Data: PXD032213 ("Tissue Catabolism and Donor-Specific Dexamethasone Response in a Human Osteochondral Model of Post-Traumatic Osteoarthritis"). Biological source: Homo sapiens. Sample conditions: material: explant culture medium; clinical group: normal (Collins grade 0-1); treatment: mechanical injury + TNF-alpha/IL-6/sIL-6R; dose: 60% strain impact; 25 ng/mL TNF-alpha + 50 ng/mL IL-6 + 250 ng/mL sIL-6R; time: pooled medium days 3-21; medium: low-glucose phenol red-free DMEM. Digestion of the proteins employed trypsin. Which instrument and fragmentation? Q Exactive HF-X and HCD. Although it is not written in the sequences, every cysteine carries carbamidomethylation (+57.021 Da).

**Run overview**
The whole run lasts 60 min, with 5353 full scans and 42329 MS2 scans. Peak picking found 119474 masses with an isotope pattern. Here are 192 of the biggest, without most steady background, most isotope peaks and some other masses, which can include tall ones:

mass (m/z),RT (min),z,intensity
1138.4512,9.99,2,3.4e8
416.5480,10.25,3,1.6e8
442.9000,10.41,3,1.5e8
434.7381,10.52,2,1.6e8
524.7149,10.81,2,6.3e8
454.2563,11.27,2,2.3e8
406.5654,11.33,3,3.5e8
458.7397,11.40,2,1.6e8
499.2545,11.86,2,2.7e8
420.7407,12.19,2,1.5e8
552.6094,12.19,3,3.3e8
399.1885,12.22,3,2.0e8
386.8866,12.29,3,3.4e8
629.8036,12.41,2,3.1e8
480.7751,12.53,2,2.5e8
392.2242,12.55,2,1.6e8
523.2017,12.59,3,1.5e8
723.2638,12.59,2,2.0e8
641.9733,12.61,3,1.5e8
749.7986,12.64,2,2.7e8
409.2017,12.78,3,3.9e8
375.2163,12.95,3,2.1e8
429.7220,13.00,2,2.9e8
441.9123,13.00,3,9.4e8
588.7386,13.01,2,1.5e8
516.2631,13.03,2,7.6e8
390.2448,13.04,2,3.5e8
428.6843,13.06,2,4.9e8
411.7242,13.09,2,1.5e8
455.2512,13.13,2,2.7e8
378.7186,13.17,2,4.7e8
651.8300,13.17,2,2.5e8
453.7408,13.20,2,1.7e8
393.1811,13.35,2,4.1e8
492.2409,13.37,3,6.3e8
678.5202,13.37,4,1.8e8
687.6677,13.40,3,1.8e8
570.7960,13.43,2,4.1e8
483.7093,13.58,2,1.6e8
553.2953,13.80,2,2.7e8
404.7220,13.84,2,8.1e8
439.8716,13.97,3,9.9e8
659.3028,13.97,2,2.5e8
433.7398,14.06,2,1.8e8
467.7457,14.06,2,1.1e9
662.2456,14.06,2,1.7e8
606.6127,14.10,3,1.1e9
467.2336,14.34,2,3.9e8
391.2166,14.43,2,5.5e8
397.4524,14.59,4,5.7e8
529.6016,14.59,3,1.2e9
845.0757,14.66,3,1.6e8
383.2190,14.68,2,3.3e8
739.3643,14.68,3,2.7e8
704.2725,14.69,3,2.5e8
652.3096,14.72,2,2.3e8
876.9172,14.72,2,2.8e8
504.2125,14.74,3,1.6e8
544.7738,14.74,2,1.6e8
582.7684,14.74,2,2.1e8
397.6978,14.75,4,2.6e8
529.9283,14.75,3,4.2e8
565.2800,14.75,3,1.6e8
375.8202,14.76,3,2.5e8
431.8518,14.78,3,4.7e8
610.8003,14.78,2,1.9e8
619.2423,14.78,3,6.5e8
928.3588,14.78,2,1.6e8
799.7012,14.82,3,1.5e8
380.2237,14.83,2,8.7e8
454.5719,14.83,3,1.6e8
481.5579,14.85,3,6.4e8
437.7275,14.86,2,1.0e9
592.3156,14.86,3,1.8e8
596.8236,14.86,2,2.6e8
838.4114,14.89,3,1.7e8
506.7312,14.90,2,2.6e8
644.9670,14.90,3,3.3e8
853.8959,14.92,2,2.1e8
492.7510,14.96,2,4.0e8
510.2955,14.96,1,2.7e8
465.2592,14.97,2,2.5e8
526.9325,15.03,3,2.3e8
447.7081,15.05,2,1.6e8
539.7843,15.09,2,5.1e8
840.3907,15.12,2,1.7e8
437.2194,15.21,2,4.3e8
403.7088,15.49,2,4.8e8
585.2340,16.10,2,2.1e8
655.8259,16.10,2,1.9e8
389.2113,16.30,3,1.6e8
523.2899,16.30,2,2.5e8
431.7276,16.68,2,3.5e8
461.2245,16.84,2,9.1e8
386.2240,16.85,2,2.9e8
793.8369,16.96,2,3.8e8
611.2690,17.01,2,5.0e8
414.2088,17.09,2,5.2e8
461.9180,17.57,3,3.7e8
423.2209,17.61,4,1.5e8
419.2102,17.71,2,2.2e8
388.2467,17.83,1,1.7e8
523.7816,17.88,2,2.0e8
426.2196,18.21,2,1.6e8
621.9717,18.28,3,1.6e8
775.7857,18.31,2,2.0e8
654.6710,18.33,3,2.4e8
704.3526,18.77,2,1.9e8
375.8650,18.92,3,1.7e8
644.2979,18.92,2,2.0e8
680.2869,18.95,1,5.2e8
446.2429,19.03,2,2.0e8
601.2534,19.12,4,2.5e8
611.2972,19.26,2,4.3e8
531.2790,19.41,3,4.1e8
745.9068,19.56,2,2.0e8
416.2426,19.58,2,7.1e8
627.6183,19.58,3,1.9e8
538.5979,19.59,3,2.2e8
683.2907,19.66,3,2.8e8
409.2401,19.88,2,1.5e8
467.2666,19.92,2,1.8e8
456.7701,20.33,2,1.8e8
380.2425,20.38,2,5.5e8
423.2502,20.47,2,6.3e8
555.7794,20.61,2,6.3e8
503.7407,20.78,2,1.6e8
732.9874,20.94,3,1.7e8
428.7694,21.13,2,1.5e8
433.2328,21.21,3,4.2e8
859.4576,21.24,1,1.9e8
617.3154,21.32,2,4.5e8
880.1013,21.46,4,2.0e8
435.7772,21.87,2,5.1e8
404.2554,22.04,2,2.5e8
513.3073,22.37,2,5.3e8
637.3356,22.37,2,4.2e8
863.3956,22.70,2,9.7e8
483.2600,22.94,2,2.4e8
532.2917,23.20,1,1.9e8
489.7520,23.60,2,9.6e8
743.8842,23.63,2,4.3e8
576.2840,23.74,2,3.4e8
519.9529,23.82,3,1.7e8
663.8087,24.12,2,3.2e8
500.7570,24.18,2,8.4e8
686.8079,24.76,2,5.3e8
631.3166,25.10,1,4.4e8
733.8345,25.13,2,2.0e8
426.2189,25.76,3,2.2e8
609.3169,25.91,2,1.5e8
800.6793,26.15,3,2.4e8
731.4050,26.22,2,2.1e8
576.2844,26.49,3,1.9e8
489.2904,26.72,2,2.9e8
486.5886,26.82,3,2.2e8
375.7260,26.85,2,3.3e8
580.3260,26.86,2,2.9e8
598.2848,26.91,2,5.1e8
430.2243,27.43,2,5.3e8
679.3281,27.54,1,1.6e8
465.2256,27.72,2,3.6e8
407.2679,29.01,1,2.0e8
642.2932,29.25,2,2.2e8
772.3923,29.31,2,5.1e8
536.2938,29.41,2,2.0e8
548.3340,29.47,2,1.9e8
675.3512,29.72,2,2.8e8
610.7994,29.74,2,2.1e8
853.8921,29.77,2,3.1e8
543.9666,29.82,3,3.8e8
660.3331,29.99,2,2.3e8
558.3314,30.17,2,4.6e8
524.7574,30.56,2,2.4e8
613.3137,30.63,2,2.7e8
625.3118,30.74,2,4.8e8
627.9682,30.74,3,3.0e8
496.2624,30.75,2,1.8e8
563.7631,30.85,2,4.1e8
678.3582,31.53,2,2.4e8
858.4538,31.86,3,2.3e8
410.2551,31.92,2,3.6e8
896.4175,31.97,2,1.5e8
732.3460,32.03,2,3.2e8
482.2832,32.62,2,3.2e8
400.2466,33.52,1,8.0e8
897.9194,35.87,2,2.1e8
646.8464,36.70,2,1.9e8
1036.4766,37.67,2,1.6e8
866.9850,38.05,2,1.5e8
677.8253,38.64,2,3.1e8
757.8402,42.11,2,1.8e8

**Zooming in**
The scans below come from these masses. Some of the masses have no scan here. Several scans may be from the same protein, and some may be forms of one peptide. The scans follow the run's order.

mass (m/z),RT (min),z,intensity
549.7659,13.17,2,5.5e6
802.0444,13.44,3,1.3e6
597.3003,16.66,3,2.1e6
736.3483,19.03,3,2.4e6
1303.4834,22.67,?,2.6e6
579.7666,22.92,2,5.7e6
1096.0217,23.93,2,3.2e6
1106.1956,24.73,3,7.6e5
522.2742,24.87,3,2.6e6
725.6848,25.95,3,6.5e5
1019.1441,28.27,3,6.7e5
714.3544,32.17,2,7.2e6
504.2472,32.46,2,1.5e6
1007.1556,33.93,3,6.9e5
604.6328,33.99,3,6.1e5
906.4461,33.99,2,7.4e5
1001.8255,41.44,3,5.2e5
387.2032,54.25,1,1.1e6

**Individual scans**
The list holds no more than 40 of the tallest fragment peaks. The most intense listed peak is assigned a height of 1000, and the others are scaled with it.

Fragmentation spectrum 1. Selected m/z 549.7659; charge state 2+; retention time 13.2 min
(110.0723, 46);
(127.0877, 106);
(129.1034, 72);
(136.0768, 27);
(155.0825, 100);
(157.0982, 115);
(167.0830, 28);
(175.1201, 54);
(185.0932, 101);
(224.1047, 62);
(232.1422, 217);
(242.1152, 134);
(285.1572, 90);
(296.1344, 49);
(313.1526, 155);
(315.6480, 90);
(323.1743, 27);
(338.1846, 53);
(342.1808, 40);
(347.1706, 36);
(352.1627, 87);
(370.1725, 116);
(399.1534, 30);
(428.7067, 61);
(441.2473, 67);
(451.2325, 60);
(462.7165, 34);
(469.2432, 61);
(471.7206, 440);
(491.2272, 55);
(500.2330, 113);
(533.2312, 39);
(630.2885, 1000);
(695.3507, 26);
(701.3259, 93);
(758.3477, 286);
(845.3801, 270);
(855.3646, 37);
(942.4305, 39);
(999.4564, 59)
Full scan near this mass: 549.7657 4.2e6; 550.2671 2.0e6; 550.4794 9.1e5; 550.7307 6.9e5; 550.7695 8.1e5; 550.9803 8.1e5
Possible identities:
- VGPSGAPGEDGR (99%)
Labelled peaks: 127.0877 [int. GP-CO], 129.1034 [a2], 155.0825 [int. GP], 157.0982 [b2], 167.0830 [int. PS-H2O], 175.1201 [y1], 185.0932 [int. PS], 224.1047 [int. GPS-H2O], 232.1422 [y2], 242.1152 [int. GPS], 313.1526 [int. PSGA], 315.6480 [y6++], 323.1743 [b4-H2O], 347.1706 [y3], 399.1534 [int. PGED], 441.2473 [a6], 451.2325 [b6-H2O], 462.7165 [y10-H2O++], 469.2432 [b6], 471.7206 [y10++], 491.2272 [y11-H2O++], 500.2330 [y11++], 533.2312 [y5], 630.2885 [y6], 701.3259 [y7], 758.3477 [y8], 845.3801 [y9], 942.4305 [y10], 999.4564 [y11]

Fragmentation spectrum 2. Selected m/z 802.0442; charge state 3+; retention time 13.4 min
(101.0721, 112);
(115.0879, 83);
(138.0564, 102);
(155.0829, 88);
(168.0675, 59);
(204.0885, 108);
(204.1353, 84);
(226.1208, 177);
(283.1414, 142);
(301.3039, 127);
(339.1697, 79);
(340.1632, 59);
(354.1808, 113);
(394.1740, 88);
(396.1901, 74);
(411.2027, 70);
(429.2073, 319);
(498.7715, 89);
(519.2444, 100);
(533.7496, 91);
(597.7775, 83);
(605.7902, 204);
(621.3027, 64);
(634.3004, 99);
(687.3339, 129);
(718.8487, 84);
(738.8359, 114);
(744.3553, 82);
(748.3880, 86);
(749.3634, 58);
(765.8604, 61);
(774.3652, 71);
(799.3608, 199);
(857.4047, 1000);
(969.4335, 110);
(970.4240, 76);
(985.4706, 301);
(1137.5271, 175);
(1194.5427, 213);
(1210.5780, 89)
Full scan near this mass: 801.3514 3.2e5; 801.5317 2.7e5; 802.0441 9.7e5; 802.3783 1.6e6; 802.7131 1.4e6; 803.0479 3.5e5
Possible identities:
- GEQGP[Oxidation]KGEP[Oxidation]GPAGPQGAP[Oxidation]GPAGEEGK (35%)
Labelled peaks: 101.0721 [Imm-Q], 155.0829 [int. GP], 204.1353 [y2], 226.1208 [int. PQ], 283.1414 [int. GPQ], 339.1697 [int. P[Oxidation]GPA], 340.1632 [int. GPQG], 354.1808 [int. AGPQ], 396.1901 [int. P[Oxidation]GPAG], 429.2073 [y9++], 519.2444 [y5], 533.7496 [b11++], 597.7775 [b13++], 605.7902 [y13++], 634.3004 [y14++], 687.3339 [y7], 738.8359 [b16++], 744.3553 [y8], 765.8604 [b17-NH3++], 774.3652 [b17++], 799.3608 [b8], 857.4047 [y9], 969.4335 [b10], 985.4706 [y11], 1137.5271 [b12], 1194.5427 [b13], 1210.5780 [y13]

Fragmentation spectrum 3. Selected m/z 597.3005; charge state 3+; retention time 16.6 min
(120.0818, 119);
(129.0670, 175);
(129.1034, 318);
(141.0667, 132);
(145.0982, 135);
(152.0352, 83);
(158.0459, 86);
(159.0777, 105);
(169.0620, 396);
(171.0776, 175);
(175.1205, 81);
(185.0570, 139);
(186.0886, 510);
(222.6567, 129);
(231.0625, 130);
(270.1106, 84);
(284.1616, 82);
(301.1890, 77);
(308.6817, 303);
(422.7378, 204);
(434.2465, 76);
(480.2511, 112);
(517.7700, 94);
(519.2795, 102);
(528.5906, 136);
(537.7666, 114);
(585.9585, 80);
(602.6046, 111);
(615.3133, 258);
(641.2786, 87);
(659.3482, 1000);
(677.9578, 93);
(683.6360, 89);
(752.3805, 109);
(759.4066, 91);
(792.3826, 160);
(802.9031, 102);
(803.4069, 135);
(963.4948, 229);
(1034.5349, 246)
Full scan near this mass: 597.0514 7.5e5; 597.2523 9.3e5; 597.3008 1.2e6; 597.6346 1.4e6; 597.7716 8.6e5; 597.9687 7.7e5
Possible identities: none found

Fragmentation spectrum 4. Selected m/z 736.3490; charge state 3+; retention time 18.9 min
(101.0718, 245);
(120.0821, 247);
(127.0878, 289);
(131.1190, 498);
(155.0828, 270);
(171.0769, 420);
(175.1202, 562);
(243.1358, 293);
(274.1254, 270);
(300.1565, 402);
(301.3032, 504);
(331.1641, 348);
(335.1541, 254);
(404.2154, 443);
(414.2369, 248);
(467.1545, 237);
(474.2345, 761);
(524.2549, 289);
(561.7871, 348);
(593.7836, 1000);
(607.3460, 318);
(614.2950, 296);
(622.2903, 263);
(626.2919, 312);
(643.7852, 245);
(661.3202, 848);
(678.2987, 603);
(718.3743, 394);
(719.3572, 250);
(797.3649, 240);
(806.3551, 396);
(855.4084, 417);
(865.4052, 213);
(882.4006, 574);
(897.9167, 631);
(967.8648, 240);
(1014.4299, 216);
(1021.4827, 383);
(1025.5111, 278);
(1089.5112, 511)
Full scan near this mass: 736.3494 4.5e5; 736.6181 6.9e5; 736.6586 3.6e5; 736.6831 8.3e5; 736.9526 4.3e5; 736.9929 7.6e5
Possible identities:
- GASGPAGPP[Oxidation]GAQGPP[Oxidation]GLQGM[Oxidation]P[Oxidation]GER (35%)
Labelled peaks: 101.0718 [a2], 175.1202 [y1], 474.2345 [y4], 524.2549 [int. PP[Oxidation]GAQG], 561.7871 [y11-CH4SO++], 593.7836 [y11++], 614.2950 [y6-CH4SO], 622.2903 [y12++], 678.2987 [y6], 806.3551 [y7], 855.4084 [y17++], 1021.4827 [b13], 1025.5111 [y10-CH4SO], 1089.5112 [y10]

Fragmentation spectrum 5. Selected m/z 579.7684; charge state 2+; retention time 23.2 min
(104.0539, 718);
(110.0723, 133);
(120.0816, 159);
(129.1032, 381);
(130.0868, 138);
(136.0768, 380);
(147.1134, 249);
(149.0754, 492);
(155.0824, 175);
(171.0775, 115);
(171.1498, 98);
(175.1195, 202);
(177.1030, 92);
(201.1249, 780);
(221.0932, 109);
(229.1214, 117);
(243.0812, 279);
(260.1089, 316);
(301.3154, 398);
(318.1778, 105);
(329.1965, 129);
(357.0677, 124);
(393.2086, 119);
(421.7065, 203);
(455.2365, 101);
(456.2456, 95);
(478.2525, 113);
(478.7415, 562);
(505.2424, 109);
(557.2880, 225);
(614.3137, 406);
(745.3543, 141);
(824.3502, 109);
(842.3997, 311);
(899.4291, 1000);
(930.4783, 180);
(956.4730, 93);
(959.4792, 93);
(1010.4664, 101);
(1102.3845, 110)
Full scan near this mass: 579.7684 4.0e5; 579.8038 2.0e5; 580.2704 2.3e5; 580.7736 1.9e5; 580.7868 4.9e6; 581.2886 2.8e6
Possible identities:
- MQGPMGPMGPR (99%)
Labelled peaks: 104.0539 [Imm-M], 155.0824 [int. GP], 175.1195 [y1], 243.0812 [b2-NH3], 260.1089 [b2], 329.1965 [y3], 421.7065 [y8++], 557.2880 [y5], 614.3137 [y6], 745.3543 [y7], 842.3997 [y8], 899.4291 [y9], 1010.4664 [y10-NH3]

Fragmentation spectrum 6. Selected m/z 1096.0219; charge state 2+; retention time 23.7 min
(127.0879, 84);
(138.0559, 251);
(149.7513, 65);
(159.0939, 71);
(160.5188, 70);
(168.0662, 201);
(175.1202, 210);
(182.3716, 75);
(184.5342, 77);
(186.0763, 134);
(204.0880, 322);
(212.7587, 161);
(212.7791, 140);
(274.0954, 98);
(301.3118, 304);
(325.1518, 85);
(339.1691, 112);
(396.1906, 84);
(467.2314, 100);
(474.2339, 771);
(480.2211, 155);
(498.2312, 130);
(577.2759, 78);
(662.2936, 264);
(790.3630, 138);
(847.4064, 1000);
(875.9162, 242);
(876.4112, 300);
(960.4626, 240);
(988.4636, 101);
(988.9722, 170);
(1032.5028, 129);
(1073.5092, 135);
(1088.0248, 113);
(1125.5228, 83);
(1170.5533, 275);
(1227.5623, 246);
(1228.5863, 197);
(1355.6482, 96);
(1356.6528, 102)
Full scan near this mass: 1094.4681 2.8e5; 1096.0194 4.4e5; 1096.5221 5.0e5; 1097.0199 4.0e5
Possible identities:
- GASGPAGPP[Oxidation]GAQGPP[Oxidation]GLQGMP[Oxidation]GER (75%)
Labelled peaks: 175.1202 [y1], 325.1518 [int. GPP[Oxidation]G], 339.1691 [int. AGPP[Oxidation]], 396.1906 [int. QGPP[Oxidation]], 474.2339 [y4], 480.2211 [b7-H2O], 498.2312 [b7], 577.2759 [b8-H2O], 662.2936 [y6], 790.3630 [y7], 847.4064 [y17++], 875.9162 [y18++], 876.4112 [y18++ iso1], 960.4626 [y9], 988.4636 [y21++], 988.9722 [y21++ iso1], 1073.5092 [y10], 1170.5533 [y11], 1227.5623 [y12], 1355.6482 [y13], 1356.6528 [y13 iso1]

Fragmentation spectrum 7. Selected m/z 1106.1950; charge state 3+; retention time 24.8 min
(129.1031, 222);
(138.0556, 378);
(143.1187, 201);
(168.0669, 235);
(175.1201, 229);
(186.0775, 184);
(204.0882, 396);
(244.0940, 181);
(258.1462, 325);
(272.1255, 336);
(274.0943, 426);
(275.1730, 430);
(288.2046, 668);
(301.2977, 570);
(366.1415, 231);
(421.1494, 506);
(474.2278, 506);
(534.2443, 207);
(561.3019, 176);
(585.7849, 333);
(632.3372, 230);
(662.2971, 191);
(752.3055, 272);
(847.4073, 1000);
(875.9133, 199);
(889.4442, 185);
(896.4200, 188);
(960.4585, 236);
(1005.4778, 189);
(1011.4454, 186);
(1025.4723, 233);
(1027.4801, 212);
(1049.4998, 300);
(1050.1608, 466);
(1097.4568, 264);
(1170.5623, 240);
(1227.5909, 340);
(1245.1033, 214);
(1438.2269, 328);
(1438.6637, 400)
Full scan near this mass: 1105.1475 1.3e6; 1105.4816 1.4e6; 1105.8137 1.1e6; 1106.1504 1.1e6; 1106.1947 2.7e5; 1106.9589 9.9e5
Possible identities:
- GLP[Oxidation]GTP[Oxidation]GTDGP[Oxidation]KGASGPAGPP[Oxidation]GAQGPP[Oxidation]GLQGMP[Oxidation]GER (35%)
Labelled peaks: 143.1187 [a2], 175.1201 [y1], 272.1255 [int. P[Oxidation]GT], 585.7849 [y11++], 662.2971 [y6], 847.4073 [y17++], 875.9133 [y18++], 960.4585 [y9], 1170.5623 [y11], 1227.5909 [y12], 1245.1033 [y27++]

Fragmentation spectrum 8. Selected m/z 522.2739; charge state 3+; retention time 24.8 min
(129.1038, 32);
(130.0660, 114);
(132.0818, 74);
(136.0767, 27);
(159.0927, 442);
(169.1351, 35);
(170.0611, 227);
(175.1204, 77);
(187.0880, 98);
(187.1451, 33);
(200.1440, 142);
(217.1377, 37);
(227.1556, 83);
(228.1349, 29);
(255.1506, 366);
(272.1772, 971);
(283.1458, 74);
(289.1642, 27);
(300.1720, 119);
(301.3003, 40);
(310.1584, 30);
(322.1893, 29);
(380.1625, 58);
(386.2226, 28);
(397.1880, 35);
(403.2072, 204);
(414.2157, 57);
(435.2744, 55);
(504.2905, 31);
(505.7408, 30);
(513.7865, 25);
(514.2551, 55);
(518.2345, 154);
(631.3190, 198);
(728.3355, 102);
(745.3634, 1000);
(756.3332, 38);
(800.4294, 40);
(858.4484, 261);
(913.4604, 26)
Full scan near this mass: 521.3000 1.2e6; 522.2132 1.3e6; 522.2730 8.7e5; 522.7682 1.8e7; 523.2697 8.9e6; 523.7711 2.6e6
Possible identities:
- LTTNKDDDNILFR (30%)
Labelled peaks: 175.1204 [y1], 187.1451 [a2], 322.1893 [y2], 435.2744 [y3]

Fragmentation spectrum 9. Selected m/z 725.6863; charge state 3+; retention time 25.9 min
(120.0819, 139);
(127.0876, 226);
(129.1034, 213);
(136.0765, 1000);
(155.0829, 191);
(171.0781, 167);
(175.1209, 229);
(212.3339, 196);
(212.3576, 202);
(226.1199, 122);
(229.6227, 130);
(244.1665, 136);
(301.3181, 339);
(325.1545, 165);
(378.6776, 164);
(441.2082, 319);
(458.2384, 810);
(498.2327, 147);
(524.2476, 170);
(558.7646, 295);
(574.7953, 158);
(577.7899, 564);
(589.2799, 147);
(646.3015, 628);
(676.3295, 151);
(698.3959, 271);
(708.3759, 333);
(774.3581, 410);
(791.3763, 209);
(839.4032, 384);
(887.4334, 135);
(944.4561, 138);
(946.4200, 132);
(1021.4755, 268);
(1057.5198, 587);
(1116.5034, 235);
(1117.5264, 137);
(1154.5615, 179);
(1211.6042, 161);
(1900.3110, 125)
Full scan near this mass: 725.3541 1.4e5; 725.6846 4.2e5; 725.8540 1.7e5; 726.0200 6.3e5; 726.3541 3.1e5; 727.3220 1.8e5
Possible identities:
- GASGPAGPP[Oxidation]GAQGPP[Oxidation]GLQGMPGER (70%)
Labelled peaks: 127.0876 [int. GP-CO], 155.0829 [int. GP], 171.0781 [int. P[Oxidation]G], 175.1209 [y1], 226.1199 [int. GPA], 229.6227 [y4++], 325.1545 [int. GPP[Oxidation]G], 378.6776 [y7-H2O++], 441.2082 [b6], 458.2384 [y4], 498.2327 [b7], 524.2476 [int. PP[Oxidation]GAQG], 577.7899 [y11++], 589.2799 [y5], 646.3015 [y6], 774.3581 [y7], 839.4032 [y17++], 887.4334 [y8], 944.4561 [y9], 946.4200 [b12-H2O], 1021.4755 [b13], 1057.5198 [y10], 1154.5615 [y11], 1211.6042 [y12]

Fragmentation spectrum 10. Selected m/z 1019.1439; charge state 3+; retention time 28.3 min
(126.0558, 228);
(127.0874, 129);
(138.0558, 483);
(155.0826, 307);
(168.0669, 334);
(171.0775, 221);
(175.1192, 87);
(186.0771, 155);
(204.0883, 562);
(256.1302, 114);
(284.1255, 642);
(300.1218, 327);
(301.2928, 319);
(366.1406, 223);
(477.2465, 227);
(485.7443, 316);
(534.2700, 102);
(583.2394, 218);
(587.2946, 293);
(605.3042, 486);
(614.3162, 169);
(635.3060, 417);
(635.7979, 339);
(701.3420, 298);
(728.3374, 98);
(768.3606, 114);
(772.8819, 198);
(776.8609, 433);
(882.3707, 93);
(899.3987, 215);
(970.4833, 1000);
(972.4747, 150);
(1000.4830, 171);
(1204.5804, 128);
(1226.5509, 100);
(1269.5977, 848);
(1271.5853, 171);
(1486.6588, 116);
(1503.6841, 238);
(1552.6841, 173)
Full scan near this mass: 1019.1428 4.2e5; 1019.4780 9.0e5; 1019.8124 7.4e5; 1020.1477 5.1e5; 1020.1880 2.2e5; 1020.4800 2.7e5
Possible identities:
- GPPGPAGAP[Oxidation]GPQGFQGNPGEP[Oxidation]GEP[Oxidation]GVSGPMGPR (35%)
Labelled peaks: 127.0874 [a2], 155.0826 [b2], 171.0775 [int. P[Oxidation]G], 175.1192 [y1], 284.1255 [int. PGE], 300.1218 [int. GEP[Oxidation]], 477.2465 [b6], 485.7443 [y10++], 534.2700 [b7], 583.2394 [int. PGEP[Oxidation]GE], 587.2946 [b8-H2O], 605.3042 [b8], 614.3162 [y6], 635.3060 [y13++], 701.3420 [y7], 728.3374 [y15++], 776.8609 [y16++], 970.4833 [y10], 1000.4830 [b12], 1204.5804 [b14], 1269.5977 [y13], 1486.6588 [b17-NH3], 1503.6841 [b17], 1552.6841 [y16]

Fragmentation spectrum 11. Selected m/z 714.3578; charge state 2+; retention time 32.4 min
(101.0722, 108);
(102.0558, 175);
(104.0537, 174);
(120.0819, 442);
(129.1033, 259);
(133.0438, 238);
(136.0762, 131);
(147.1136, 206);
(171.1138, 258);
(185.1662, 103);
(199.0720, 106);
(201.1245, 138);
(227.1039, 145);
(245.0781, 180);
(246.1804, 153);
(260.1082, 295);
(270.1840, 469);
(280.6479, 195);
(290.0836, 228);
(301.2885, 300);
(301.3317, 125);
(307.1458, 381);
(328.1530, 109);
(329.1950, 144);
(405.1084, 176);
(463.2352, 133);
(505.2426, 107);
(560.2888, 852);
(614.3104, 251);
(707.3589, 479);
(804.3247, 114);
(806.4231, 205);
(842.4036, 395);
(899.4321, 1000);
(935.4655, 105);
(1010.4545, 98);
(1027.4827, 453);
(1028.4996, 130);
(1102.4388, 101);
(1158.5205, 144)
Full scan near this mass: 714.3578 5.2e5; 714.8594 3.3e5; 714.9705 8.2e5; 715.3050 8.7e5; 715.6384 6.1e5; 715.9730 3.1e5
Relative to scan 5, this peptide measures about 269.18 Da heavier. Recurring here: scan 5's y3, y6, y8 and y9.
Possible identities:
- LGVMQGPMGPMGPR (99%)
Labelled peaks: 101.0722 [Imm-Q], 104.0537 [Imm-M], 171.1138 [b2], 270.1840 [b3], 329.1950 [y3], 614.3104 [y6], 842.4036 [y8], 899.4321 [y9], 1010.4545 [y10-NH3], 1027.4827 [y10], 1158.5205 [y11]

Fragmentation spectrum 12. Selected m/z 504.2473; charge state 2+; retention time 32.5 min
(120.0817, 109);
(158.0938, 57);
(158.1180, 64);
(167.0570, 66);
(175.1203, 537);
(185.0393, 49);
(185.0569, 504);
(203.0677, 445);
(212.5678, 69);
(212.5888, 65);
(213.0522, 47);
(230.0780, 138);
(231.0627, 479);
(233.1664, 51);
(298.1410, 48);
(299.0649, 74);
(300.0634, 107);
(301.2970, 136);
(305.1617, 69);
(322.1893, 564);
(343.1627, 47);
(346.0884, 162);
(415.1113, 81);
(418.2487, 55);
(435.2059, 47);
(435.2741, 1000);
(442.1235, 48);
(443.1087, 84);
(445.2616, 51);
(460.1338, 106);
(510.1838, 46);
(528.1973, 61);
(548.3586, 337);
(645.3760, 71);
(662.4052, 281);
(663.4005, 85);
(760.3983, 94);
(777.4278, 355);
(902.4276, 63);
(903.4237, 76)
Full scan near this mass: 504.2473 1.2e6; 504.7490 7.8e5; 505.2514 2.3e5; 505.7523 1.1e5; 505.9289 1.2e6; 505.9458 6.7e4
Possible identities:
- DDDNILFR (99%)
Labelled peaks: 120.0817 [Imm-F], 158.0938 [y1-NH3], 175.1203 [y1], 203.0677 [a2], 213.0522 [b2-H2O], 230.0780 [int. DN], 231.0627 [b2], 305.1617 [y2-NH3], 322.1893 [y2], 343.1627 [int. DNI], 346.0884 [b3], 418.2487 [y3-NH3], 435.2741 [y3], 442.1235 [b4-H2O], 443.1087 [b4-NH3], 460.1338 [b4], 548.3586 [y4], 645.3760 [y5-NH3], 662.4052 [y5], 760.3983 [y6-NH3], 777.4278 [y6]

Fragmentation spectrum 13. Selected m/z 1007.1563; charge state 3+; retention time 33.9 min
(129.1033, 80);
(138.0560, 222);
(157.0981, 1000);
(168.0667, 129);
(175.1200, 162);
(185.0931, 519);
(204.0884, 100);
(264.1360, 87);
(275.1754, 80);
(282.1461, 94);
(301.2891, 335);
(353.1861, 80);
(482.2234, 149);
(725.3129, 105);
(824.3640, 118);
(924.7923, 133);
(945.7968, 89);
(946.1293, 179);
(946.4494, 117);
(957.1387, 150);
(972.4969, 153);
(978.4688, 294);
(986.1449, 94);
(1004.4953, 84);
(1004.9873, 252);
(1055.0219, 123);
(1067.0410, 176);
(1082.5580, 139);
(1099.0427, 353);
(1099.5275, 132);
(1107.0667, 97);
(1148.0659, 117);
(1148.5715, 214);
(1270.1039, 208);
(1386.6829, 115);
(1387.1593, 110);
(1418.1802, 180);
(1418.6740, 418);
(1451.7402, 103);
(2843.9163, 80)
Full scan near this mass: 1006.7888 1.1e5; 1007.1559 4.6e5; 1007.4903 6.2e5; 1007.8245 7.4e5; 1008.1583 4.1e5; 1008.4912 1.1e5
Possible identities:
- SPPAENEVSTPM[Oxidation]QALTTNKDDDNILFR (90%)
Labelled peaks: 157.0981 [a2], 175.1200 [y1], 185.0931 [b2], 264.1360 [b3-H2O], 282.1461 [b3], 353.1861 [b4], 482.2234 [b5], 725.3129 [b7], 945.7968 [y25+++], 946.1293 [y25+++ iso1], 972.4969 [y17-CH4SO++], 1004.4953 [y17++], 1055.0219 [y18++], 1148.0659 [y20++], 1148.5715 [y20++ iso1], 1418.1802 [y25++], 1418.6740 [y25++ iso1]

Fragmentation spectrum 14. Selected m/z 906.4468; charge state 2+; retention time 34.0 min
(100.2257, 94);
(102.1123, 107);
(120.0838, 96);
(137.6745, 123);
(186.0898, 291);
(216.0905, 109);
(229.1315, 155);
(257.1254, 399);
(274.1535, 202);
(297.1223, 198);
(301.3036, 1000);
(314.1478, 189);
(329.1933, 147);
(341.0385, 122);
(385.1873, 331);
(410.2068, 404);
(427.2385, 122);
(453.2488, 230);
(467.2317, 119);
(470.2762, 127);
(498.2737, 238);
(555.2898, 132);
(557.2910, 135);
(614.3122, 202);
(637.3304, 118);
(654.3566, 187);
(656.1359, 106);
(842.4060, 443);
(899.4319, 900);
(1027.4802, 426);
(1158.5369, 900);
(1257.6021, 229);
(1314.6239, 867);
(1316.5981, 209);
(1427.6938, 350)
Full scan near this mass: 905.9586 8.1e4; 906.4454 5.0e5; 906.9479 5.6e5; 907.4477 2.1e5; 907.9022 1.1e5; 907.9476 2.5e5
Compared with scan 11, the neutral mass is about 384.18 Da heavier. Recurring here: scan 11's y3, y6, y8, y9, y10 and y11. Shifted by that mass: scan 11's b2 to 555.2898 (b7 here), b3 to 654.3566 (b8 here).
Possible identities:
- AGGAQLGVMQGPMGPMGPR (99%)
Labelled peaks: 186.0898 [b3], 229.1315 [a4], 257.1254 [b4], 314.1478 [int. GGAQ], 329.1933 [y3], 385.1873 [b5], 470.2762 [a6], 498.2737 [b6], 555.2898 [b7], 557.2910 [y5], 614.3122 [y6], 637.3304 [b8-NH3], 654.3566 [b8], 842.4060 [y8], 899.4319 [y9], 1027.4802 [y10], 1158.5369 [y11], 1257.6021 [y12], 1314.6239 [y13], 1427.6938 [y14]

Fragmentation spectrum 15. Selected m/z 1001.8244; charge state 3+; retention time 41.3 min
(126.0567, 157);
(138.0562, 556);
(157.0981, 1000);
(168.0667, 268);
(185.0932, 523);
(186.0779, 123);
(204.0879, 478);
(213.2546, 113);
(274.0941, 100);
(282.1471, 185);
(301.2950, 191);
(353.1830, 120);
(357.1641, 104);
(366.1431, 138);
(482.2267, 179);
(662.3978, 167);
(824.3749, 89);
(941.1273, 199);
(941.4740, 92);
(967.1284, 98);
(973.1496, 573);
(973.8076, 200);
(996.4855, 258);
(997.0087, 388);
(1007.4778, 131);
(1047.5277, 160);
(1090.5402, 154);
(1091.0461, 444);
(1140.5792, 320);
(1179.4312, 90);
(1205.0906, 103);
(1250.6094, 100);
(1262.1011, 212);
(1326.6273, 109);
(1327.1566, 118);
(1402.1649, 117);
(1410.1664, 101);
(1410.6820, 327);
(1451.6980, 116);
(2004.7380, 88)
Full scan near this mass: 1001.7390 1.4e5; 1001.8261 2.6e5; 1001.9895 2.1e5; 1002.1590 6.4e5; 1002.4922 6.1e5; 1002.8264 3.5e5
Against scan 13, the neutral mass is about 16.00 Da lighter. Shared peaks include scan 13's b2, b3, b4 and b5. Shifted by that mass, divided by the ion's charge: scan 13's y17++ to 996.4855, y25++ to 1410.1664.
Possible identities:
- SPPAENEVSTPMQALTTNKDDDNILFR (90%)
Labelled peaks: 157.0981 [a2], 185.0932 [b2], 282.1471 [b3], 353.1830 [b4], 482.2267 [b5], 662.3978 [y5], 824.3749 [b8], 996.4855 [y17++], 1007.4778 [y8], 1090.5402 [y19++], 1410.1664 [y25++], 1451.6980 [y12]

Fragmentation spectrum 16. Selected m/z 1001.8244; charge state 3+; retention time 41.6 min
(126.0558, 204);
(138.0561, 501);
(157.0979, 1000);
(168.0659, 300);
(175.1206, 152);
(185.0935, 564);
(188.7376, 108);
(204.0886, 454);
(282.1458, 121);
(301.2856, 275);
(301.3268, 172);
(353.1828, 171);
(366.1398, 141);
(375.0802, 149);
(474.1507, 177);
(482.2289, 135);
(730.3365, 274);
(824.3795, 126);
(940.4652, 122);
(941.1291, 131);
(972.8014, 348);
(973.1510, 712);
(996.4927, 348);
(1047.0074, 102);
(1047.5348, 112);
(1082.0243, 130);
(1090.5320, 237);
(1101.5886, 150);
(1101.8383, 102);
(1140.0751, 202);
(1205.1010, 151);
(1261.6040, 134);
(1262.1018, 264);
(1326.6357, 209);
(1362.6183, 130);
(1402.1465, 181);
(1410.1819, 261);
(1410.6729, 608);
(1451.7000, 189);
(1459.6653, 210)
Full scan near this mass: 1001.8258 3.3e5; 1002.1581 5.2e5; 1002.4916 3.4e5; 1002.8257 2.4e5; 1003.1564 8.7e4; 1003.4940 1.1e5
Same precursor as scan 15 and at about the same time. Recurring here: that scan's b3, b4, b5, b8, y12, y17++, y19++ and y25++.
Possible identities:
- SPPAENEVSTPMQALTTNKDDDNILFR (90%)
Labelled peaks: 157.0979 [a2], 175.1206 [y1], 185.0935 [b2], 282.1458 [b3], 353.1828 [b4], 482.2289 [b5], 824.3795 [b8], 972.8014 [y26+++], 996.4927 [y17++], 1047.0074 [y18++], 1082.0243 [y19-NH3++], 1090.5320 [y19++], 1140.0751 [y20++], 1261.6040 [y22++], 1262.1018 [y22++ iso1], 1410.1819 [y25++], 1410.6729 [y25++ iso1], 1451.7000 [y12]

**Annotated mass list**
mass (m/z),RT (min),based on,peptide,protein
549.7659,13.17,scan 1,VGPSGAPGEDGR,COL2A1
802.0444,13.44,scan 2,GEQGP[Oxidation]KGEP[Oxidation]GPAGPQGAP[Oxidation]GPAGEEGK (only a guess),"COL2A1, if the peptide is right"
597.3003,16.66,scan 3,no label,-
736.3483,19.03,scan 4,GASGPAGPP[Oxidation]GAQGPP[Oxidation]GLQGM[Oxidation]P[Oxidation]GER (only a guess),"COL2A1, if the peptide is right"
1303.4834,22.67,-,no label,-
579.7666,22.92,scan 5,MQGPMGPMGPR,COL2A1
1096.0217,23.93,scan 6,GASGPAGPP[Oxidation]GAQGPP[Oxidation]GLQGMP[Oxidation]GER (uncertain),"COL2A1, if the peptide is right"
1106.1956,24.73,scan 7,GLP[Oxidation]GTP[Oxidation]GTDGP[Oxidation]KGASGPAGPP[Oxidation]GAQGPP[Oxidation]GLQGMP[Oxidation]GER (only a guess),"COL2A1, if the peptide is right"
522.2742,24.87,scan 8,LTTNKDDDNILFR (only a guess),"IL6R, if the peptide is right"
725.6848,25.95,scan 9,GASGPAGPP[Oxidation]GAQGPP[Oxidation]GLQGMPGER (uncertain),"COL2A1, if the peptide is right"
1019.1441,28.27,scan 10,GPPGPAGAP[Oxidation]GPQGFQGNPGEP[Oxidation]GEP[Oxidation]GVSGPMGPR (only a guess),"COL2A1, if the peptide is right"
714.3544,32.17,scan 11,LGVMQGPMGPMGPR,COL2A1
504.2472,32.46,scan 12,DDDNILFR,IL6R
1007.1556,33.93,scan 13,SPPAENEVSTPM[Oxidation]QALTTNKDDDNILFR,IL6R
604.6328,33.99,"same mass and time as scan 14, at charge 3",AGGAQLGVMQGPMGPMGPR,COL2A1
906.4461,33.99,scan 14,AGGAQLGVMQGPMGPMGPR,COL2A1
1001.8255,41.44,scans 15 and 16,SPPAENEVSTPMQALTTNKDDDNILFR,IL6R
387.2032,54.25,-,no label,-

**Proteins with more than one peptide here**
- Scans 1, 5, 11 and 14: 4 peptides of Collagen alpha-1(II) chain (COL2A1, P02458). These scans cover residues 191-209 and 575-586 of its 1487 residues. Scans 2, 4, 6, 7, 9 and 10 may belong here too.
- Scans 12, 13, 15 and 16: 2 peptides of Interleukin-6 receptor subunit alpha (IL6R, P08887). These scans cover residues 320-346 of its 468 residues. Scan 8 may belong here too.